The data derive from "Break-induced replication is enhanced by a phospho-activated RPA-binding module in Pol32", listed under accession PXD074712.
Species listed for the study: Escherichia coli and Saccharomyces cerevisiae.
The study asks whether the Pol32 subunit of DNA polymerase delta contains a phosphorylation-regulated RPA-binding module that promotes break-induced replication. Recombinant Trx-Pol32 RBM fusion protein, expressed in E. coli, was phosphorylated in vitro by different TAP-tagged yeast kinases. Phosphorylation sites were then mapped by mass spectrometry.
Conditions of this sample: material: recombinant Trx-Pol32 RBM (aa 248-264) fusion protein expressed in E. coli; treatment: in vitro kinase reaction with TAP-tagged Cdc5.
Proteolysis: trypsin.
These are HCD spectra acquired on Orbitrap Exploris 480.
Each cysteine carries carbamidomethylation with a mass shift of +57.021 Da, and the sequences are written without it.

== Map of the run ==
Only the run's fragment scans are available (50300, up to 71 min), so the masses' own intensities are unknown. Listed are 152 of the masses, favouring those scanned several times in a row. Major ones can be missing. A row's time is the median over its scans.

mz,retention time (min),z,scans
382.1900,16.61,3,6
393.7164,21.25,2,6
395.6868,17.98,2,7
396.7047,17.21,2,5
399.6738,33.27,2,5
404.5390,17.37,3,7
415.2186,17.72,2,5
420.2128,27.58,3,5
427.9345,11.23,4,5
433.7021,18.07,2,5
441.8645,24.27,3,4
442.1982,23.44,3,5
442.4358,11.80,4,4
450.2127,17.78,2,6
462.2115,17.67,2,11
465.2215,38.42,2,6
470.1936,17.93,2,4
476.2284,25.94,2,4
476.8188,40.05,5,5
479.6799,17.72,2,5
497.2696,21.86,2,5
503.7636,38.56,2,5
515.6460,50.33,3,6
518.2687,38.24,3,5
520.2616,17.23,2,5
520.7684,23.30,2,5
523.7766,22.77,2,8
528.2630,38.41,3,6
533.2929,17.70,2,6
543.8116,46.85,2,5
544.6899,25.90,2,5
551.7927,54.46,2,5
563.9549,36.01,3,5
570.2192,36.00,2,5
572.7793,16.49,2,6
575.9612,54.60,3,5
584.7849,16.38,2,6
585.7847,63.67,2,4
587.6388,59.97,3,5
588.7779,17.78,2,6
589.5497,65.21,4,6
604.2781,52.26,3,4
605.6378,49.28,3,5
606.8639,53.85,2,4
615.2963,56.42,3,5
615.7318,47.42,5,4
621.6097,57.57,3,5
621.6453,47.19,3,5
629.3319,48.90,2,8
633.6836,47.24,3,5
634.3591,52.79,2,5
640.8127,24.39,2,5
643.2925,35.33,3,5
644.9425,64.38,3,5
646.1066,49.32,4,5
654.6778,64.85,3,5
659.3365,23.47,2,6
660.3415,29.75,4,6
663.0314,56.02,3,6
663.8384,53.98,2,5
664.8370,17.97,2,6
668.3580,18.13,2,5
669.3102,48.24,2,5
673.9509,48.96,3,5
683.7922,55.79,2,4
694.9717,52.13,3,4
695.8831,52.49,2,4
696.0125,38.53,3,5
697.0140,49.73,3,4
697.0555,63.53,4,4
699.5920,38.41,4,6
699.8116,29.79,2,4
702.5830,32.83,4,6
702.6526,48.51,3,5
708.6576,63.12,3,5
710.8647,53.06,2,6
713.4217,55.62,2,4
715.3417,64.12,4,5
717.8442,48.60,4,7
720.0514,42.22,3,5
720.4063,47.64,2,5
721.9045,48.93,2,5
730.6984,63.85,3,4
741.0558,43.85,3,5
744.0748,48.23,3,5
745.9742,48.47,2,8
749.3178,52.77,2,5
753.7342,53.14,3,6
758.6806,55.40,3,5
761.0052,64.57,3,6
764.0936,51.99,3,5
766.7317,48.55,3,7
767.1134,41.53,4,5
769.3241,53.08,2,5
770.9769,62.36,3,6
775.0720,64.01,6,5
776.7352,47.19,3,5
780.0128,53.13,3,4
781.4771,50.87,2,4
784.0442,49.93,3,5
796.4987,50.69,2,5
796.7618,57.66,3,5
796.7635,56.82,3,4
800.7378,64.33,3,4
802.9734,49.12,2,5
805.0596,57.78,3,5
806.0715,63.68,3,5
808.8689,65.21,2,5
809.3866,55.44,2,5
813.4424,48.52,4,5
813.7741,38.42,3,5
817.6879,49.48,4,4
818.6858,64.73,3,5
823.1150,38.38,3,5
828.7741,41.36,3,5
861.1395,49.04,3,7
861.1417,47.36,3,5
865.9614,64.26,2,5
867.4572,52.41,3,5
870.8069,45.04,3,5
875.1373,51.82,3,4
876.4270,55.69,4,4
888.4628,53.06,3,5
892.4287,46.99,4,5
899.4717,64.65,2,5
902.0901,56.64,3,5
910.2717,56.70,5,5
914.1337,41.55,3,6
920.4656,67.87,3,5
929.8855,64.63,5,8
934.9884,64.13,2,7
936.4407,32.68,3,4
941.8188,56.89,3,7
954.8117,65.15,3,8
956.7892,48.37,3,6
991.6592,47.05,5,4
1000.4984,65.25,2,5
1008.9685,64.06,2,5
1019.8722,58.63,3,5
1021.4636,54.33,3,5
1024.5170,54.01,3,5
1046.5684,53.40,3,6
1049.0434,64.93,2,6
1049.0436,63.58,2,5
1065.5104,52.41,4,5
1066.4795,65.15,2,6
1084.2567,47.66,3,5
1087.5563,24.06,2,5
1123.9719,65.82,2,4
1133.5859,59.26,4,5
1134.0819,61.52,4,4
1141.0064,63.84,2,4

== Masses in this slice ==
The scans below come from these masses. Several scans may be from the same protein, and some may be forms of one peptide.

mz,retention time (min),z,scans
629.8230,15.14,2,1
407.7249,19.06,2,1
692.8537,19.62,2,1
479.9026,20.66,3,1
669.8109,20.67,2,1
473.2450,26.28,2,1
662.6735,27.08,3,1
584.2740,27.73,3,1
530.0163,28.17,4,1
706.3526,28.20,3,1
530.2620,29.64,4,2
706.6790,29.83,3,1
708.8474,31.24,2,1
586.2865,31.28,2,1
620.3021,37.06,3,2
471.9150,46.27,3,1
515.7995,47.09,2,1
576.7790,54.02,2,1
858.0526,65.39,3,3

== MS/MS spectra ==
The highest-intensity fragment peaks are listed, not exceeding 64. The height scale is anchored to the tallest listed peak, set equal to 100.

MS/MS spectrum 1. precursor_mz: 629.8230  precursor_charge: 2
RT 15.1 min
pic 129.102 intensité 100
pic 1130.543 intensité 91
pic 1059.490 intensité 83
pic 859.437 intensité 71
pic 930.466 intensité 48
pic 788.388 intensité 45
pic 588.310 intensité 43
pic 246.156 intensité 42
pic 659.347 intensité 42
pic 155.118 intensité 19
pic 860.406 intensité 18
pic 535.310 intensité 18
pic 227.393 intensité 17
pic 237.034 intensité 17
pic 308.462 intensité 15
What each peak is:
ion	m/z
y2	246.156
y6	588.310
y7	659.347
y8	788.388
y10	930.466
y12	1130.543
Proposed sequence: KAEAAEAAAAEAR [secure, 99%]

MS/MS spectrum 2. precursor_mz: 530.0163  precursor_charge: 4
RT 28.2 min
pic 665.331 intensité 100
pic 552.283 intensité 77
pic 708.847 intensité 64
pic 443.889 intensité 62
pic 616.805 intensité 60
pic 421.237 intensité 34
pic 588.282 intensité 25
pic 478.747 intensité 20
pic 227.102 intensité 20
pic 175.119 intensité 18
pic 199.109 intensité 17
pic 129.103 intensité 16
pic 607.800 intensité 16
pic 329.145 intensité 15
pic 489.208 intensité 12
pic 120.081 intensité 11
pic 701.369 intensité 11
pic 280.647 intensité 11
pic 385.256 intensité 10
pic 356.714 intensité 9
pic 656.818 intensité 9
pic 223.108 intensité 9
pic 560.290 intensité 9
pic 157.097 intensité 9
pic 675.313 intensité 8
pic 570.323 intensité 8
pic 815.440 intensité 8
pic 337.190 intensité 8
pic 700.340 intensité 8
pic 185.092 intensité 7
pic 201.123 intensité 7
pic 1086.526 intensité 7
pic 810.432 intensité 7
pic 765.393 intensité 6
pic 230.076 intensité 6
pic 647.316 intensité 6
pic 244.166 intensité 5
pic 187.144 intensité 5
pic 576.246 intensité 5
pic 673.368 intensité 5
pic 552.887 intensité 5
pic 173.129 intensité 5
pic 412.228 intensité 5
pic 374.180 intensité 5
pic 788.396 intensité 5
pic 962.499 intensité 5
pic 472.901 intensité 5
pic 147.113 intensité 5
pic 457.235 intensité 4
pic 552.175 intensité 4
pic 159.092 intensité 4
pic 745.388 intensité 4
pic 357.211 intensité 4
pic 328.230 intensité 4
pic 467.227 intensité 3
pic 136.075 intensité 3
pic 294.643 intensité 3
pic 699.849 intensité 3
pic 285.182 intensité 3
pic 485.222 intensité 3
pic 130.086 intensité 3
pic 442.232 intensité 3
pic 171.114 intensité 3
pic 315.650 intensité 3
What each peak is:
ion	m/z
y1	175.119
y3	385.256
y6^2+	356.714
y7^2+	421.237
y8^2+	478.747
y9^2+	552.283
y10^2+	616.805
y11^2+	665.331
y11^3+	443.889
y12^2+	708.847
y12^3+	472.901
y13^2+	765.393
b3	374.180
b4	489.208
b5	588.282
b5^2+	294.643
b6	701.369
b7	788.396
y7-18^2+	412.228
y9-17	1086.526
y10-18^2+	607.800
y11-17^2+	656.818
y12-18^2+	699.849
y12-17^2+	700.340
a5	560.290
a6	673.368
internal SP-28	157.097
internal IS-28	173.129
internal SP	185.092
internal PE-28	199.109
internal IS	201.123
internal PE	227.102
internal ND	230.076
internal NDV	329.145
internal NDVI	442.232
immonium F	120.081
Proposed sequence: MKNDVISPEFDENGRPLR [secure, 99%]

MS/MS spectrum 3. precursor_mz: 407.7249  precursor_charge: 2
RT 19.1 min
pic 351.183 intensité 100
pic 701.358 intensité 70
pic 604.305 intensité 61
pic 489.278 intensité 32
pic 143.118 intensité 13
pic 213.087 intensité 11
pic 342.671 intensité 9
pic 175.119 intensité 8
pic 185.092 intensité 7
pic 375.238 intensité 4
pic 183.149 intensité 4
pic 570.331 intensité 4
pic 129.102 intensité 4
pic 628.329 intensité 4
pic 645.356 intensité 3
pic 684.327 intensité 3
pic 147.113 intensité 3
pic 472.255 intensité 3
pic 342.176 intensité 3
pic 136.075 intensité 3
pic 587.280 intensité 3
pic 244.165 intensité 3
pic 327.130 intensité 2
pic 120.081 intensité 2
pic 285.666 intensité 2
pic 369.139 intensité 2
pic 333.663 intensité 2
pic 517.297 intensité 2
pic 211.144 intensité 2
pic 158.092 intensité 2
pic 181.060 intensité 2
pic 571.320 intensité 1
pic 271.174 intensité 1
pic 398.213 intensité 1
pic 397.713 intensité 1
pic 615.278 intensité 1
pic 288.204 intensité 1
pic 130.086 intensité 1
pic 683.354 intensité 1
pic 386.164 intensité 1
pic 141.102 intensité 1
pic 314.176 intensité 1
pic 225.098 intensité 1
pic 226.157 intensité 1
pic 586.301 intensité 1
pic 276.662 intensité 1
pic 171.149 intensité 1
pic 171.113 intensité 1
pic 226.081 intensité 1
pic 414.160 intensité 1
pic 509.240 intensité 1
What each peak is:
ion	m/z
y1	175.119
y2	288.204
y3	375.238
y4	489.278
y5	604.305
y6	701.358
y6^2+	351.183
b2	211.144
y1-17	158.092
y2-17	271.174
y4-17	472.255
y5-18	586.301
y5-17	587.280
y6-18	683.354
y6-17	684.327
y6-18^2+	342.176
y6-17^2+	342.671
b5-18	509.240
a2	183.149
internal PD-28	185.092
internal PD	213.087
internal PDN	327.130
internal PDNS	414.160
Proposed sequence: IPDNSLR [secure, 99%]

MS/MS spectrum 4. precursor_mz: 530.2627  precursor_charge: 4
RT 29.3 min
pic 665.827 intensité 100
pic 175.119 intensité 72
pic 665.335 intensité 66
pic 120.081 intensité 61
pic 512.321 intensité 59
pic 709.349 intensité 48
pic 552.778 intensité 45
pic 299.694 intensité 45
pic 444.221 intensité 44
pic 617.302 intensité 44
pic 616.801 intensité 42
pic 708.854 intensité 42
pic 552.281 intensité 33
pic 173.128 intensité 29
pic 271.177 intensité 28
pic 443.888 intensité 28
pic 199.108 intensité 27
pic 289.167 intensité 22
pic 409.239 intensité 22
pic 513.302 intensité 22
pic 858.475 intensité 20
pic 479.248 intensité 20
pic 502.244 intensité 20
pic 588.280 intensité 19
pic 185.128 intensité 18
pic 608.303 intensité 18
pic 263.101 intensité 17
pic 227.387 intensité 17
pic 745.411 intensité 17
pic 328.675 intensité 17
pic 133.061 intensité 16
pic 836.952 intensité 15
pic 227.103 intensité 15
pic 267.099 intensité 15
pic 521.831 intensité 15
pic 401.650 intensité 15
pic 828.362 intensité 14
Compared with scan 2, this peptide measures about 0.99 Da heavier. The peaks in common include scan 2's b5 and y1. Shifted by that mass, divided by the ion's charge: that scan's y8^2+ to 479.248, y9^2+ to 552.778, y10^2+ to 617.302, y11^2+ to 665.827, y11^3+ to 444.221.
What each peak is:
ion	m/z
y1	175.119
y4^2+	271.177
y5^2+	299.694
y8^2+	479.248
y9^2+	552.778
y10^2+	617.302
y11^2+	665.827
y11^3+	444.221
y12^2+	709.349
b5	588.280
y10-18^2+	608.303
internal PE-28	199.108
internal PE	227.103
immonium F	120.081
Proposed sequence: MKNDVISPEFDEN(deam)GRPLR [secure, 98%]

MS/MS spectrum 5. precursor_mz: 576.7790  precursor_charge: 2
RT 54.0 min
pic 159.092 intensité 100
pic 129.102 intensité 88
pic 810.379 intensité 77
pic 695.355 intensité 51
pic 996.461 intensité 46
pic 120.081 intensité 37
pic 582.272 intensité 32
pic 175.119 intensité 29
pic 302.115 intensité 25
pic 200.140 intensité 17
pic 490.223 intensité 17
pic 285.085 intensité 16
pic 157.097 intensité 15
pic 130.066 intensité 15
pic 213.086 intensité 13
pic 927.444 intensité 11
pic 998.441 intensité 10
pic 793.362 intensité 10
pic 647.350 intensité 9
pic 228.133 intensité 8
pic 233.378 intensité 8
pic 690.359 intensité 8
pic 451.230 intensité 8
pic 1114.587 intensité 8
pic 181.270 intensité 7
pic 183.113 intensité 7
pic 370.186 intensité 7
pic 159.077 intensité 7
What each peak is:
ion	m/z
y1	175.119
y3	451.230
y4	582.272
y5	695.355
y6	810.379
y7	996.461
b2	157.097
y6-17	793.362
y7-17^2+	490.223
a2	129.102
internal WD	302.115
immonium F	120.081
immonium W	159.092
Proposed sequence: GVWDLMFER [secure, 99%]

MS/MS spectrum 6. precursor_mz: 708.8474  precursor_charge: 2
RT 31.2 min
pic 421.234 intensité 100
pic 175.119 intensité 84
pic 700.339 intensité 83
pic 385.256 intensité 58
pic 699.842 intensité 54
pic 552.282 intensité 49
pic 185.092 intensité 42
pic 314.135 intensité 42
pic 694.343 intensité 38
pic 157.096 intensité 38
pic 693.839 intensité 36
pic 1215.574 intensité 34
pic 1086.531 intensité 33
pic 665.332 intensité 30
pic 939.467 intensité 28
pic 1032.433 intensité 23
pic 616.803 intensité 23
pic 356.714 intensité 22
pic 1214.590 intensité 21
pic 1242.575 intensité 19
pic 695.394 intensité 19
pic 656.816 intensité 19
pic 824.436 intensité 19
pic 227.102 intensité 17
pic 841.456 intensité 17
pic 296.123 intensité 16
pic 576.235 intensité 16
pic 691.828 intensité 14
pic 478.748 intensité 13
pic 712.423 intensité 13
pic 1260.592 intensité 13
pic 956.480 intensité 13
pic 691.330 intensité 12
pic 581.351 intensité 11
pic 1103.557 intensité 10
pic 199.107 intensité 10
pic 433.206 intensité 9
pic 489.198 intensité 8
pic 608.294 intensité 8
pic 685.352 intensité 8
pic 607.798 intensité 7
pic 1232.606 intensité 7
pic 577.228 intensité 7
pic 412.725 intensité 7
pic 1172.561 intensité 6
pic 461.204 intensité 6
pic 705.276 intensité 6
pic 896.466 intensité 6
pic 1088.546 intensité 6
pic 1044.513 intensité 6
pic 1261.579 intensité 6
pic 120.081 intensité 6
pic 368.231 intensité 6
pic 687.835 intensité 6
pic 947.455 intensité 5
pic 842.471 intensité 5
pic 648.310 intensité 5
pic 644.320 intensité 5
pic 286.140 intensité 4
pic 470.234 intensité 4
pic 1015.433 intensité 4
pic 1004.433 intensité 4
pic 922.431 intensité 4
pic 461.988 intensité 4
Compared with scan 2, this peptide measures about 700.36 Da lighter. Shared peaks include scan 2's y1, y3, y6^2+, y7^2+, y8^2+, y9^2+, y10^2+ and y11^2+.
What each peak is:
ion	m/z
y1	175.119
y3	385.256
y6	712.423
y6^2+	356.714
y7	841.456
y7^2+	421.234
y8	956.480
y8^2+	478.748
y9	1103.557
y9^2+	552.282
y10	1232.606
y10^2+	616.803
y11^2+	665.332
b2	185.092
b3	314.135
b4	461.204
b5	576.235
b6	705.276
b9	1032.433
b11	1242.575
y3-17	368.231
y5-17	581.351
y6-17	695.394
y7-17	824.436
y7-17^2+	412.725
y8-17	939.467
y8-17^2+	470.234
y9-17	1086.531
y10-18	1214.590
y10-17	1215.574
y10-18^2+	607.798
y10-17^2+	608.294
y11-17^2+	656.816
b3-18	296.123
a2	157.096
a3	286.140
a4	433.206
precursor-18^2+	699.842
precursor-17^2+	700.339
internal PE-28	199.107
internal PE	227.102
internal PEFD	489.198
immonium F	120.081
Proposed sequence: SPEFDENGRPLR [secure, 99%]

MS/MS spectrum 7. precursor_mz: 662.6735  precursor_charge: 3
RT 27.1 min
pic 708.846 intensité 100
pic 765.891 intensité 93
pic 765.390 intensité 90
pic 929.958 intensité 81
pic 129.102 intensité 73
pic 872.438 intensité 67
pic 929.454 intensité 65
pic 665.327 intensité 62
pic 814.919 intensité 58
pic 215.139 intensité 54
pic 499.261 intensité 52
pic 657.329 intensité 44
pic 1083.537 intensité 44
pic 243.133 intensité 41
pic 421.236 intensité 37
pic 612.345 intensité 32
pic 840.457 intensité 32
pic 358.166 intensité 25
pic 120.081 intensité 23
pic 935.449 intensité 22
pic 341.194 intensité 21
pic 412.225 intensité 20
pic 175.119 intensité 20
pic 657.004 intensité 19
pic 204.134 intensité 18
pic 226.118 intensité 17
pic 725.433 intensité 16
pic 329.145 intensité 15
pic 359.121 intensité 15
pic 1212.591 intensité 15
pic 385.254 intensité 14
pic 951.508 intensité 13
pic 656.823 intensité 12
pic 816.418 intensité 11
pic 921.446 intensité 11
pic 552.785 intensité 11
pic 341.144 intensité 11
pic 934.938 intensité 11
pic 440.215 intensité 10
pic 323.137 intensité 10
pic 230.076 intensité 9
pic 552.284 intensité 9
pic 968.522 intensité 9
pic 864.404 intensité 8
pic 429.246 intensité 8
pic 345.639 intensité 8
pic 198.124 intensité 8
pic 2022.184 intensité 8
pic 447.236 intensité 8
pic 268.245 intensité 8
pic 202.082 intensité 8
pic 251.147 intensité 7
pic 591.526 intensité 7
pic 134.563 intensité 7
Relative to scan 2, this peptide measures about 131.04 Da lighter. The peaks in common include that scan's y1, y3, y7^2+, y9^2+, y11^2+, y12^2+ and y13^2+. Shifted by that mass: that scan's b4 to 358.166 (b3 here).
What each peak is:
ion	m/z
y1	175.119
y3	385.254
y7^2+	421.236
y9^2+	552.284
y11^2+	665.327
y12^2+	708.846
y13^2+	765.390
y14^2+	814.919
y15^2+	872.438
y16^2+	929.454
b3	358.166
y7-18^2+	412.225
y11-17^2+	656.823
b2-17	226.118
b3-17	341.144
b4-17	440.215
precursor-17^3+	657.004
internal ND-28	202.082
internal ND	230.076
internal NDV	329.145
internal DEN	359.121
immonium F	120.081
y9^2+ 13C	552.785
y13^2+ 13C	765.891
y16^2+ 13C	929.958
Proposed sequence: KNDVISPEFDENGRPLR [secure, 99%]

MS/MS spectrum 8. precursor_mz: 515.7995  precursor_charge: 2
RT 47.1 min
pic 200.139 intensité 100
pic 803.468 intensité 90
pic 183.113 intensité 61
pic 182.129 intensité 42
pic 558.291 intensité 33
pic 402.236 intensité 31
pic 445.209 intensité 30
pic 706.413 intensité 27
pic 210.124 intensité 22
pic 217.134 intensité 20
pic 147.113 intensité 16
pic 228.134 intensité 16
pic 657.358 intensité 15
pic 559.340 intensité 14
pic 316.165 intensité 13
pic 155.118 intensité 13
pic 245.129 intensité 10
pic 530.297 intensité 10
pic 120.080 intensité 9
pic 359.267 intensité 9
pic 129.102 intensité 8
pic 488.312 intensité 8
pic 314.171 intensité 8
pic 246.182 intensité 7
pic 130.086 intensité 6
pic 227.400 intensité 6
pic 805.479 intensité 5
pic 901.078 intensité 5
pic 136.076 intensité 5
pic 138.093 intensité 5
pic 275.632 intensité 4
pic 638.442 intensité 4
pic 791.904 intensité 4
What each peak is:
ion	m/z
y1	147.113
y2	246.182
y3	359.267
y4	488.312
y5	559.340
y6	706.413
y7	803.468
y7^2+	402.236
b2	228.134
y1-18	129.102
y1-17	130.086
b2-18	210.124
a2	200.139
internal PF-28	217.134
internal PF	245.129
internal AEL	314.171
internal PFA	316.165
internal PFAE	445.209
internal PFAEL	558.291
internal PFAELV	657.358
immonium F	120.080
Proposed sequence: QVPFAELVK [secure, 99%]

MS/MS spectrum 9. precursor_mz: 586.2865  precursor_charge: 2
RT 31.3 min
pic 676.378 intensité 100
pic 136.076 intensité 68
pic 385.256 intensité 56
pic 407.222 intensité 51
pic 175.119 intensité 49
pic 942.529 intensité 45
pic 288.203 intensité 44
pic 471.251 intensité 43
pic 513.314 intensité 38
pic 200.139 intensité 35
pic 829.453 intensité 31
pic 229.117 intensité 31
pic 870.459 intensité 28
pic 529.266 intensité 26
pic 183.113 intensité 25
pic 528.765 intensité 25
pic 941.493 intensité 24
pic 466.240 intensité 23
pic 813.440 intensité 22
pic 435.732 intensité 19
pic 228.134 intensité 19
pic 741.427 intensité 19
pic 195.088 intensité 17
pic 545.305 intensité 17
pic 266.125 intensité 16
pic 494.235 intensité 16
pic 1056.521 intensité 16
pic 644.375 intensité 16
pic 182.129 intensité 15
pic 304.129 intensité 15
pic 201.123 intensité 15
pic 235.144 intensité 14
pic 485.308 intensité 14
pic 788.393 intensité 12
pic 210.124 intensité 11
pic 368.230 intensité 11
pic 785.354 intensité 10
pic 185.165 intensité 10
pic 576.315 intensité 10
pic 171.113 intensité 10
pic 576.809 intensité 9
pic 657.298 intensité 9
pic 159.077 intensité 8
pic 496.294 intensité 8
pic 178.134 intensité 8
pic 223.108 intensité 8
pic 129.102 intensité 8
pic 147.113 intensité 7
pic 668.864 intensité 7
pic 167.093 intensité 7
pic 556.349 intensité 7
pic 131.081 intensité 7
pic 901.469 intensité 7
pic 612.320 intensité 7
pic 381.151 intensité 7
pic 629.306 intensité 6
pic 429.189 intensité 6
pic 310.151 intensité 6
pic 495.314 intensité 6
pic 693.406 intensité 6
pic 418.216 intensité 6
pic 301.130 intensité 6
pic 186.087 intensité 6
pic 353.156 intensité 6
What each peak is:
ion	m/z
y1	175.119
y2	288.203
y5	644.375
y6	741.427
y7	870.459
y7^2+	435.732
y9	1056.521
y9^2+	528.765
y9^2+ 13C	529.266
Proposed sequence: DGEEPLNELR [probable, 90%]

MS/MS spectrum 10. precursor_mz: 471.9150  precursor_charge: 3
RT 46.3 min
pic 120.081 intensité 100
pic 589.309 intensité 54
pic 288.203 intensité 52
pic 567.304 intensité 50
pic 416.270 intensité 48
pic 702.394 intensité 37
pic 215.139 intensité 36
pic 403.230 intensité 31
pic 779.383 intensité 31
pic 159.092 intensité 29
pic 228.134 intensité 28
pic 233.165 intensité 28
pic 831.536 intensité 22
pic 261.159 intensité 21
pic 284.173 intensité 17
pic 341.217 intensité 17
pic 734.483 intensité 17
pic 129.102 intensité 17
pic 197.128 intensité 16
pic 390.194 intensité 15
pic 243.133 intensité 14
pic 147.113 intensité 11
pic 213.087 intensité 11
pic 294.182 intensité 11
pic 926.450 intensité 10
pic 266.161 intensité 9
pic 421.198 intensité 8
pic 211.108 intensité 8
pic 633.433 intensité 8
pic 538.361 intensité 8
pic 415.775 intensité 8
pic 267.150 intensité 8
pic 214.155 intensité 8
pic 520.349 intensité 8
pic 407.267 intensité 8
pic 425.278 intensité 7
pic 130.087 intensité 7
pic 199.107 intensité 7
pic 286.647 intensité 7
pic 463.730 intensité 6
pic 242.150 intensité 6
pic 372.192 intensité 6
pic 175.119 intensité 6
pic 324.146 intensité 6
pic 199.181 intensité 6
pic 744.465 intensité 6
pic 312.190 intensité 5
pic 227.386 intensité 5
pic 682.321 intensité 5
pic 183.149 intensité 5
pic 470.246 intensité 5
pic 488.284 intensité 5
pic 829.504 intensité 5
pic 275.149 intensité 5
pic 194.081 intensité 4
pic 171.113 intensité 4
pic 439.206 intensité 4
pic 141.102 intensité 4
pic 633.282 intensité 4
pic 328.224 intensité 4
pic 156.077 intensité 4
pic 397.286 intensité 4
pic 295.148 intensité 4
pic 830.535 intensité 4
What each peak is:
ion	m/z
y1	147.113
y2	284.173
y3	470.246
y4	567.304
y5	682.321
y6	779.383
y6^2+	390.194
y7	926.450
y7^2+	463.730
b2	228.134
b3	341.217
b4	488.284
y1-18	129.102
y1-17	130.087
y2-18	266.161
y2-17	267.150
b2-17	211.108
internal PWH	421.198
immonium F	120.081
immonium W	159.092
Proposed sequence: VQLFFPDPWHK [secure, 99%]

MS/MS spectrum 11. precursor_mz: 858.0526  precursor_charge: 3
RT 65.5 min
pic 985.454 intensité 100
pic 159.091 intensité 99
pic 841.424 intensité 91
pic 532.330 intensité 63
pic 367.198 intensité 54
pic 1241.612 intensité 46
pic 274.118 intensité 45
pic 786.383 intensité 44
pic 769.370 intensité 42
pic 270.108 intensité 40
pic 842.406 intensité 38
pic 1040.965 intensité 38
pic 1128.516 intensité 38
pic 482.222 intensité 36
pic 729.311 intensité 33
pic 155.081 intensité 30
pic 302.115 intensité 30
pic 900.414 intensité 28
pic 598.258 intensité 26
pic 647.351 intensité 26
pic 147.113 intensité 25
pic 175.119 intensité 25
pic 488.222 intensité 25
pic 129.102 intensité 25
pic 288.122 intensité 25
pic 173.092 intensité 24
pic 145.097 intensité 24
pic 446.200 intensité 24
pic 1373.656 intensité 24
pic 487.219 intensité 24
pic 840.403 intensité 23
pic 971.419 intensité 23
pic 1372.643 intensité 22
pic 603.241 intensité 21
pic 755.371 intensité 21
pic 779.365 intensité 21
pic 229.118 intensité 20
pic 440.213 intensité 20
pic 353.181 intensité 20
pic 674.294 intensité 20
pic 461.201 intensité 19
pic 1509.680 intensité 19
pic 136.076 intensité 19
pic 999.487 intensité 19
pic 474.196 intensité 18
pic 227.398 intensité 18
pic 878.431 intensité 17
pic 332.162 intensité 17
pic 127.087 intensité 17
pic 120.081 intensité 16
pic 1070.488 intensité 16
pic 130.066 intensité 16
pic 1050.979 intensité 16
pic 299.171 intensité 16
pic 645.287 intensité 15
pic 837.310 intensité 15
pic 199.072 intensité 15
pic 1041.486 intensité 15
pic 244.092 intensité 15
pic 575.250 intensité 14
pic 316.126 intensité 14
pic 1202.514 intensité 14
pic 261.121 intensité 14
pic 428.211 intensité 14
What each peak is:
ion	m/z
y1	147.113
y3	367.198
y4	482.222
y7	769.370
y8	900.414
y9	999.487
y10	1128.516
y11	1241.612
y12	1372.643
y13	1509.680
y13^2+	755.371
y17^2+	985.454
b2	173.092
b3	288.122
b4	474.196
b5	603.241
y1-18	129.102
y18-18^2+	1040.965
b2-18	155.081
b3-18	270.108
a2	145.097
a4	446.200
internal EV	229.118
internal PY	261.121
internal DW-28	274.118
internal DW	302.115
internal PYA	332.162
internal EPYA	461.201
internal PYAEH	598.258
immonium Y	136.076
immonium W	159.091
y12 13C	1373.656
Proposed sequence: ATDWEPYAEHMLEVMSSIDGYK [secure, 99%]

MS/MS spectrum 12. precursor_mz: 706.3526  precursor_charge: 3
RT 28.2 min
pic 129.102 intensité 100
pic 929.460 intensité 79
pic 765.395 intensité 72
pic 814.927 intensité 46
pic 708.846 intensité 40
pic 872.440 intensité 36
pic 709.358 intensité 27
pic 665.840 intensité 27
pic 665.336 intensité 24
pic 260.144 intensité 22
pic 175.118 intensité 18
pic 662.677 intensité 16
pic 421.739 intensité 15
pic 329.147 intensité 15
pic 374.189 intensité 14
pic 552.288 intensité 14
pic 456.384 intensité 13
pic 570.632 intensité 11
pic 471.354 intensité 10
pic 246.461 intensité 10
Same neutral mass as scan 2, at another charge and at about the same time. Shared peaks include that scan's b3, y1, y9^2+, y11^2+, y12^2+ and y13^2+.
What each peak is:
ion	m/z
y1	175.118
y9^2+	552.288
y11^2+	665.336
y12^2+	708.846
y13^2+	765.395
y14^2+	814.927
y15^2+	872.440
y16^2+	929.460
y17^3+	662.677
b2	260.144
b3	374.189
internal NDV	329.147
y11^2+ 13C	665.840
Proposed sequence: MKNDVISPEFDENGRPLR [probable, 90%]

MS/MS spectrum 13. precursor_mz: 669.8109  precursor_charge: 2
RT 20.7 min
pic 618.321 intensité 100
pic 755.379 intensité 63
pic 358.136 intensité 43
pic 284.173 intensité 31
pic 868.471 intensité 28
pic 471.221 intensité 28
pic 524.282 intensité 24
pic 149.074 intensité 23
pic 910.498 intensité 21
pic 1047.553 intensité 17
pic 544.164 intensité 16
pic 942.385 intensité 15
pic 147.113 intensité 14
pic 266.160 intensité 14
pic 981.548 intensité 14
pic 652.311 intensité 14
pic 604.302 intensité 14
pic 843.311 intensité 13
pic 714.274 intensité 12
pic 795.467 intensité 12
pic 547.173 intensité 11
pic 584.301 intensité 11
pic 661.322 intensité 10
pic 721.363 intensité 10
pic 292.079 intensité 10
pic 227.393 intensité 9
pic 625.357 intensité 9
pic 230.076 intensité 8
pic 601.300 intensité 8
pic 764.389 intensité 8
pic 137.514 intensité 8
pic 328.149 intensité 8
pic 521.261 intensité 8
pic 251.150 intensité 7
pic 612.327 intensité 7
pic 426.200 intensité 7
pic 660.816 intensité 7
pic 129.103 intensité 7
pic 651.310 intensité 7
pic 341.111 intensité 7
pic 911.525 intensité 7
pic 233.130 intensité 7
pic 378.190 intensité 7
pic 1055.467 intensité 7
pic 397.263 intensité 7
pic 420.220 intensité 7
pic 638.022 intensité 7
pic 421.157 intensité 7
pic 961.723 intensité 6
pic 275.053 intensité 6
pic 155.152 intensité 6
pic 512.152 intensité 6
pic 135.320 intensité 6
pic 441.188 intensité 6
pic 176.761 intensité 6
What each peak is:
ion	m/z
y1	147.113
y2	284.173
y3	397.263
y5	625.357
y7	795.467
y8	910.498
y9	1047.553
y9^2+	524.282
y10^2+	604.302
b2	292.079
b4	544.164
b6	714.274
b7	843.311
b8	942.385
b9	1055.467
y1-18	129.103
y2-18	266.160
precursor-18^2+	660.816
precursor-18^2+ 13C	661.322
Proposed sequence: MCHDAVEVLHK [probable, 90%]

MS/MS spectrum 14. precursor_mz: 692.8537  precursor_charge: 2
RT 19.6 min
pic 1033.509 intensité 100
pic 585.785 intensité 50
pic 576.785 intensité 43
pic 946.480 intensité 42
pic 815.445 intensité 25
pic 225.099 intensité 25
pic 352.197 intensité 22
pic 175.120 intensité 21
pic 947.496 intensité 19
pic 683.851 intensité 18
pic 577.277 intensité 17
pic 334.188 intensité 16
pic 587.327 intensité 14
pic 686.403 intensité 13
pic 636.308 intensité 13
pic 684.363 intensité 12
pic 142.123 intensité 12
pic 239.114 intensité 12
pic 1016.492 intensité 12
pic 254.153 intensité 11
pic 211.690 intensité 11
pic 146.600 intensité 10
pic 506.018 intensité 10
What each peak is:
ion	m/z
y1	175.120
y5	587.327
y6	686.403
y7	815.445
y8	946.480
y9	1033.509
y10^2+	585.785
y11^2+	636.308
b3	352.197
b10^2+	577.277
y9-17	1016.492
y10-18^2+	576.785
b3-18	334.188
precursor-18^2+	683.851
internal HS	225.099
internal TH	239.114
Proposed sequence: LTHSMEVQQVGR [secure, 99%]

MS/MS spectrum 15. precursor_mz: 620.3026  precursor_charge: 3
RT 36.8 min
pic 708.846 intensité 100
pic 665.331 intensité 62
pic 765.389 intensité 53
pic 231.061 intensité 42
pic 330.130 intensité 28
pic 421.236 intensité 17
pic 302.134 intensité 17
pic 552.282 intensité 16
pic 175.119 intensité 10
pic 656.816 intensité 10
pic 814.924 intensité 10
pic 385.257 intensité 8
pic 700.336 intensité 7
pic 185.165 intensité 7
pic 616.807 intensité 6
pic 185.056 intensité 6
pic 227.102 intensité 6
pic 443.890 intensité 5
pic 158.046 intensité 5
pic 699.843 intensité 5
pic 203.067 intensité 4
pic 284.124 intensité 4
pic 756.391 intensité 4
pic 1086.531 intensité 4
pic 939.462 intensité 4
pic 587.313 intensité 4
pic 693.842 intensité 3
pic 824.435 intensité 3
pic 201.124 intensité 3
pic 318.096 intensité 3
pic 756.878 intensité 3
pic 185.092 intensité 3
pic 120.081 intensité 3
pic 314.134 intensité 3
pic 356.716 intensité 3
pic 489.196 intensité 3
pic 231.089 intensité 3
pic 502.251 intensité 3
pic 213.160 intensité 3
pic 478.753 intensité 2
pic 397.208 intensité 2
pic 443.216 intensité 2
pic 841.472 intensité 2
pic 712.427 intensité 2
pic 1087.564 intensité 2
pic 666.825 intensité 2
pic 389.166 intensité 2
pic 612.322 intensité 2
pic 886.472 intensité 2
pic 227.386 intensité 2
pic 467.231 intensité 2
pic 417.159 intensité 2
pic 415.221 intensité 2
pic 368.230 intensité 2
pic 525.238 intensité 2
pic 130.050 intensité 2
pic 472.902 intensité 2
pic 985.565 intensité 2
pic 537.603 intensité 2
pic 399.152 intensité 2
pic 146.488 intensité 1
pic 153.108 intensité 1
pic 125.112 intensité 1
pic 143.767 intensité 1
Compared with scan 7, the neutral mass is about 127.11 Da lighter. The peaks in common include scan 7's y1, y3, y7^2+, y9^2+, y11^2+, y12^2+, y13^2+ and y14^2+. Shifted by that mass: scan 7's b3 to 231.061 (b2 here).
What each peak is:
ion	m/z
y1	175.119
y3	385.257
y6	712.427
y6^2+	356.716
y7	841.472
y7^2+	421.236
y8^2+	478.753
y9^2+	552.282
y10^2+	616.807
y11^2+	665.331
y12^2+	708.846
y13^2+	765.389
y14^2+	814.924
b2	231.061
b3	330.130
b4	443.216
y3-17	368.230
y7-17	824.435
y8-17	939.462
y9-17	1086.531
y11-17^2+	656.816
y12-18^2+	699.843
y12-17^2+	700.336
y13-18^2+	756.391
y13-17^2+	756.878
a2	203.067
a3	302.134
a4	415.221
internal SP	185.092
internal VI-28	185.165
internal IS	201.124
internal VI	213.160
internal PE	227.102
internal SPE	314.134
internal PEFD	489.196
immonium F	120.081
Proposed sequence: N(deam)DVISPEFDENGRPLR [secure, 98%]

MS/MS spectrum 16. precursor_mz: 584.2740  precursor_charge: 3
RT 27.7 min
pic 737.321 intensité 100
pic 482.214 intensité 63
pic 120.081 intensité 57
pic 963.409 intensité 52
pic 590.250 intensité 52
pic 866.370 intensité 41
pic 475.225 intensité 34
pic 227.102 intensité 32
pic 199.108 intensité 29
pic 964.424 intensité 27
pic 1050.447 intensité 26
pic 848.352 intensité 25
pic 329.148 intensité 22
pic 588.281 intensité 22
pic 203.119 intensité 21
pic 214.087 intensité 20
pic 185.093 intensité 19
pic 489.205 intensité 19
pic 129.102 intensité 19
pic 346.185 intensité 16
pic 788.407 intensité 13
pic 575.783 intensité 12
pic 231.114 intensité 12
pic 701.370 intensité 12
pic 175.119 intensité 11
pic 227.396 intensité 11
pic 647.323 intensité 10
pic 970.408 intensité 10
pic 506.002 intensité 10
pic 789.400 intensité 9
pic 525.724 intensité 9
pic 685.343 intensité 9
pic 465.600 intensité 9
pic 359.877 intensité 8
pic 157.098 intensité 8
Relative to scan 12, this peptide measures about 366.24 Da lighter. Shared peaks include that scan's y1. Moved by the same mass, divided by the ion's charge: scan 12's y11^2+ to 482.214 (y8^2+ here), y12^2+ to 525.724 (y9^2+ here).
What each peak is:
ion	m/z
y1	175.119
y3	346.185
y4	475.225
y5	590.250
y6	737.321
y7	866.370
y8	963.409
y8^2+	482.214
y9	1050.447
y9^2+	525.724
b4	489.205
b5	588.281
b6	701.370
b7	788.407
y7-18	848.352
internal SP-28	157.098
internal SP	185.093
internal PE-28	199.108
internal PE	227.102
internal NDV	329.148
immonium F	120.081
Proposed sequence: MKNDVISPEFDENGR [secure, 99%]

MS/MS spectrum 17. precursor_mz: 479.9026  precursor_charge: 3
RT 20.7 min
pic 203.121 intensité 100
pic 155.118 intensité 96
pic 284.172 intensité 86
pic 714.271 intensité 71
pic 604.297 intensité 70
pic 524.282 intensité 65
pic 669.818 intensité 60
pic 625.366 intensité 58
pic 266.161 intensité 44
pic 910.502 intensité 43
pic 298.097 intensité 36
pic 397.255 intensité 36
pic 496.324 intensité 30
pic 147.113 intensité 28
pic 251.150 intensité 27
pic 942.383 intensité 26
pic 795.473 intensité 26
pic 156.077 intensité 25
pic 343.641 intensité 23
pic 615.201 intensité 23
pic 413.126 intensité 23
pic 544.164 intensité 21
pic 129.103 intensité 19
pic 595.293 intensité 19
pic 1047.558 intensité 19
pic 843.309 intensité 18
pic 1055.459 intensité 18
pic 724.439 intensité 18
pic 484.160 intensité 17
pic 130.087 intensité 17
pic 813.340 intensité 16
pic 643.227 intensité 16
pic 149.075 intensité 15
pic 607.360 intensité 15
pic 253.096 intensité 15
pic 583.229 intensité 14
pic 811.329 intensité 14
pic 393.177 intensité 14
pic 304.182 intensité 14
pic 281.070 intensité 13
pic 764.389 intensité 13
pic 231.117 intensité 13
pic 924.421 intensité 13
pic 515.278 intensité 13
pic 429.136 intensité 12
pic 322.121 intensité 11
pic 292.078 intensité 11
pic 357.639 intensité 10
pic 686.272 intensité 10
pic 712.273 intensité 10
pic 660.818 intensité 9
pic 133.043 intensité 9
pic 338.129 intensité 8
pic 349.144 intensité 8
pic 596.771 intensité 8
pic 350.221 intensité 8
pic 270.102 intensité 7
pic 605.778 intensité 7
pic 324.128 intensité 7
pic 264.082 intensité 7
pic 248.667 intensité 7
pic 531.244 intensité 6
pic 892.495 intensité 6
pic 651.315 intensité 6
Against scan 13, the neutral mass is about 99.08 Da heavier. Recurring here: that scan's y2, y3, y5, y7, y8, y9, y9^2+ and y10^2+. Moved by the same mass: scan 13's b4 to 643.227 (b5 here), b6 to 813.340 (b7 here), b7 to 942.383 (b8 here).
What each peak is:
ion	m/z
y1	147.113
y2	284.172
y3	397.255
y4	496.324
y4^2+	248.667
y5	625.366
y6	724.439
y7	795.473
y8	910.502
y9	1047.558
y9^2+	524.282
y10^2+	604.297
y11^2+	669.818
b2	231.117
b5	643.227
b5^2+	322.121
b6	714.271
b6^2+	357.639
b7	813.340
b8	942.383
y1-18	129.103
y1-17	130.087
y2-18	266.161
y5-18	607.360
y5-18^2+	304.182
y8-18	892.495
y9-18^2+	515.278
y10-18^2+	595.293
y11-18^2+	660.818
a2	203.121
a6	686.272
internal LH	251.150
internal MC-28	264.082
internal CH-28	270.102
internal MC	292.078
internal CH	298.097
internal HDA	324.128
internal VLH	350.221
internal CHD	413.126
internal MCH	429.136
internal CHDA	484.160
internal MCHD	544.164
immonium C(cam)	133.043
Proposed sequence: VMCHDAVEVLHK [secure, 99%]

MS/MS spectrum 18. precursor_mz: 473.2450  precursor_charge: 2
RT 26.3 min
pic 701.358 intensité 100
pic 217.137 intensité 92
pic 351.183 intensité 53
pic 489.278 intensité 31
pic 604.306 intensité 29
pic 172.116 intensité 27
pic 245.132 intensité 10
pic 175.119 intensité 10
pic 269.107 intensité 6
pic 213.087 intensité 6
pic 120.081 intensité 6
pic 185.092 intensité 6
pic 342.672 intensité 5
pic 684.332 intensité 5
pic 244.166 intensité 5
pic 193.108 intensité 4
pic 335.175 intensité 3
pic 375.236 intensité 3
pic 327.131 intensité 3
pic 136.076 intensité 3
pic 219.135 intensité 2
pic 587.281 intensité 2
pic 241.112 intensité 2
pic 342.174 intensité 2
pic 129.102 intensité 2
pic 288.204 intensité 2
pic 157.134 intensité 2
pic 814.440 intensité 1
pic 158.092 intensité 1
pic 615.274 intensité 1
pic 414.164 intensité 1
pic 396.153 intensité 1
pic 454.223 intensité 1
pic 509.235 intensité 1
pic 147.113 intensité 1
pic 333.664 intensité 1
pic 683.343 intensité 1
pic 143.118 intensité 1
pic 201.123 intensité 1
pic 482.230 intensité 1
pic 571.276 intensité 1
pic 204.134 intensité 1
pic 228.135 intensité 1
Against scan 3, the neutral mass is about 131.04 Da heavier. Recurring here: scan 3's y1, y2, y3, y4, y5, y6 and y6^2+.
What each peak is:
ion	m/z
y1	175.119
y2	288.204
y3	375.236
y4	489.278
y5	604.306
y6	701.358
y6^2+	351.183
y7	814.440
b2	245.132
y1-17	158.092
y5-17	587.281
y6-18	683.343
y6-17	684.332
y6-18^2+	342.174
y6-17^2+	342.672
a2	217.137
internal PD-28	185.092
internal SL	201.123
internal PD	213.087
internal PDN	327.131
internal PDNS	414.164
Proposed sequence: MIPDNSLR [secure, 99%]

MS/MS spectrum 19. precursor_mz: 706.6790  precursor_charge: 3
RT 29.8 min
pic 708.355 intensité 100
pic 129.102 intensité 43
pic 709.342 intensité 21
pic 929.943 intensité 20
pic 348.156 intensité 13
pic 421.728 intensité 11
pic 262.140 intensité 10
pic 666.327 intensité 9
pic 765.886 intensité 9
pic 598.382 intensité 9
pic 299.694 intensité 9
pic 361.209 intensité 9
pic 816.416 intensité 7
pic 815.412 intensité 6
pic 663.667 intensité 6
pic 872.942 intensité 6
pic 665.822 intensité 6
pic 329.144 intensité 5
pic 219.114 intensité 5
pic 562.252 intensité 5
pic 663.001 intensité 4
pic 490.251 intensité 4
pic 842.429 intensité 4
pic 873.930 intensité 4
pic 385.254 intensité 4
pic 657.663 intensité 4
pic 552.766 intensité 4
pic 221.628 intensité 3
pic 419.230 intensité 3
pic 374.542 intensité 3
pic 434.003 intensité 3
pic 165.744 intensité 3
The same neutral mass as scan 4, in a different charge state and at about the same time. Recurring here: scan 4's y5^2+, y9^2+, y11^2+ and y12^2+.
What each peak is:
ion	m/z
y3	385.254
y5	598.382
y5^2+	299.694
y7^2+	421.728
y9^2+	552.766
y11^2+	665.822
y12^2+	709.342
y13^2+	765.886
y14^2+	815.412
y15^2+	872.942
y16^2+	929.943
y17^3+	663.001
internal NDV	329.144
Proposed sequence: MKNDVISPEFDEN(deam)GRPLR [secure, 98%]

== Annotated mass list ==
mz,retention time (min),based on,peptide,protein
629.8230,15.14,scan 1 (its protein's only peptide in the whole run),KAEAAEAAAAEAR,tolA (rests on one peptide)
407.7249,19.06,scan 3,IPDNSLR,trmB
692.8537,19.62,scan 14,LTHSMEVQQVGR,dgt
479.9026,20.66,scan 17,VMCHDAVEVLHK,trmB
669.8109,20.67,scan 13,MCHDAVEVLHK,trmB
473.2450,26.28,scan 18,MIPDNSLR,trmB
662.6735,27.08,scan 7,KNDVISPEFDENGRPLR,trmB
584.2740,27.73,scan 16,MKNDVISPEFDENGR,trmB
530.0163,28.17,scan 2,MKNDVISPEFDENGRPLR,trmB
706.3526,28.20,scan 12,MKNDVISPEFDENGRPLR,trmB
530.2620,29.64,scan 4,MKNDVISPEFDEN(deam)GRPLR,trmB
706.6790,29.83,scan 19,MKNDVISPEFDEN(deam)GRPLR,trmB
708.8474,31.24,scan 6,SPEFDENGRPLR,trmB
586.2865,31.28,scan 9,DGEEPLNELR,dgt
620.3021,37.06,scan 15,N(deam)DVISPEFDENGRPLR,trmB
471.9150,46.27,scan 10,VQLFFPDPWHK,trmB
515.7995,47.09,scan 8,QVPFAELVK,trmB
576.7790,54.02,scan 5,GVWDLMFER,trmB
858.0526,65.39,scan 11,ATDWEPYAEHMLEVMSSIDGYK,trmB

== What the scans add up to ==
- Scans 2, 3, 4, 5, 6, 7, 8, 10, 11, 12, 13, 15, 16, 17, 18 and 19: 13 peptides of tRNA (guanine-N(7)-)-methyltransferase (trmB, P0A8I6). These scans cover residues 1-18, 117-136, 138-148, 158-166, 178-199 and 229-237 of its 239 residues.
- Scans 9 and 14: 2 peptides of Deoxyguanosinetriphosphate triphosphohydrolase (dgt, Q8X8Y9). These scans cover residues 67-78 and 164-173 of its 505 residues.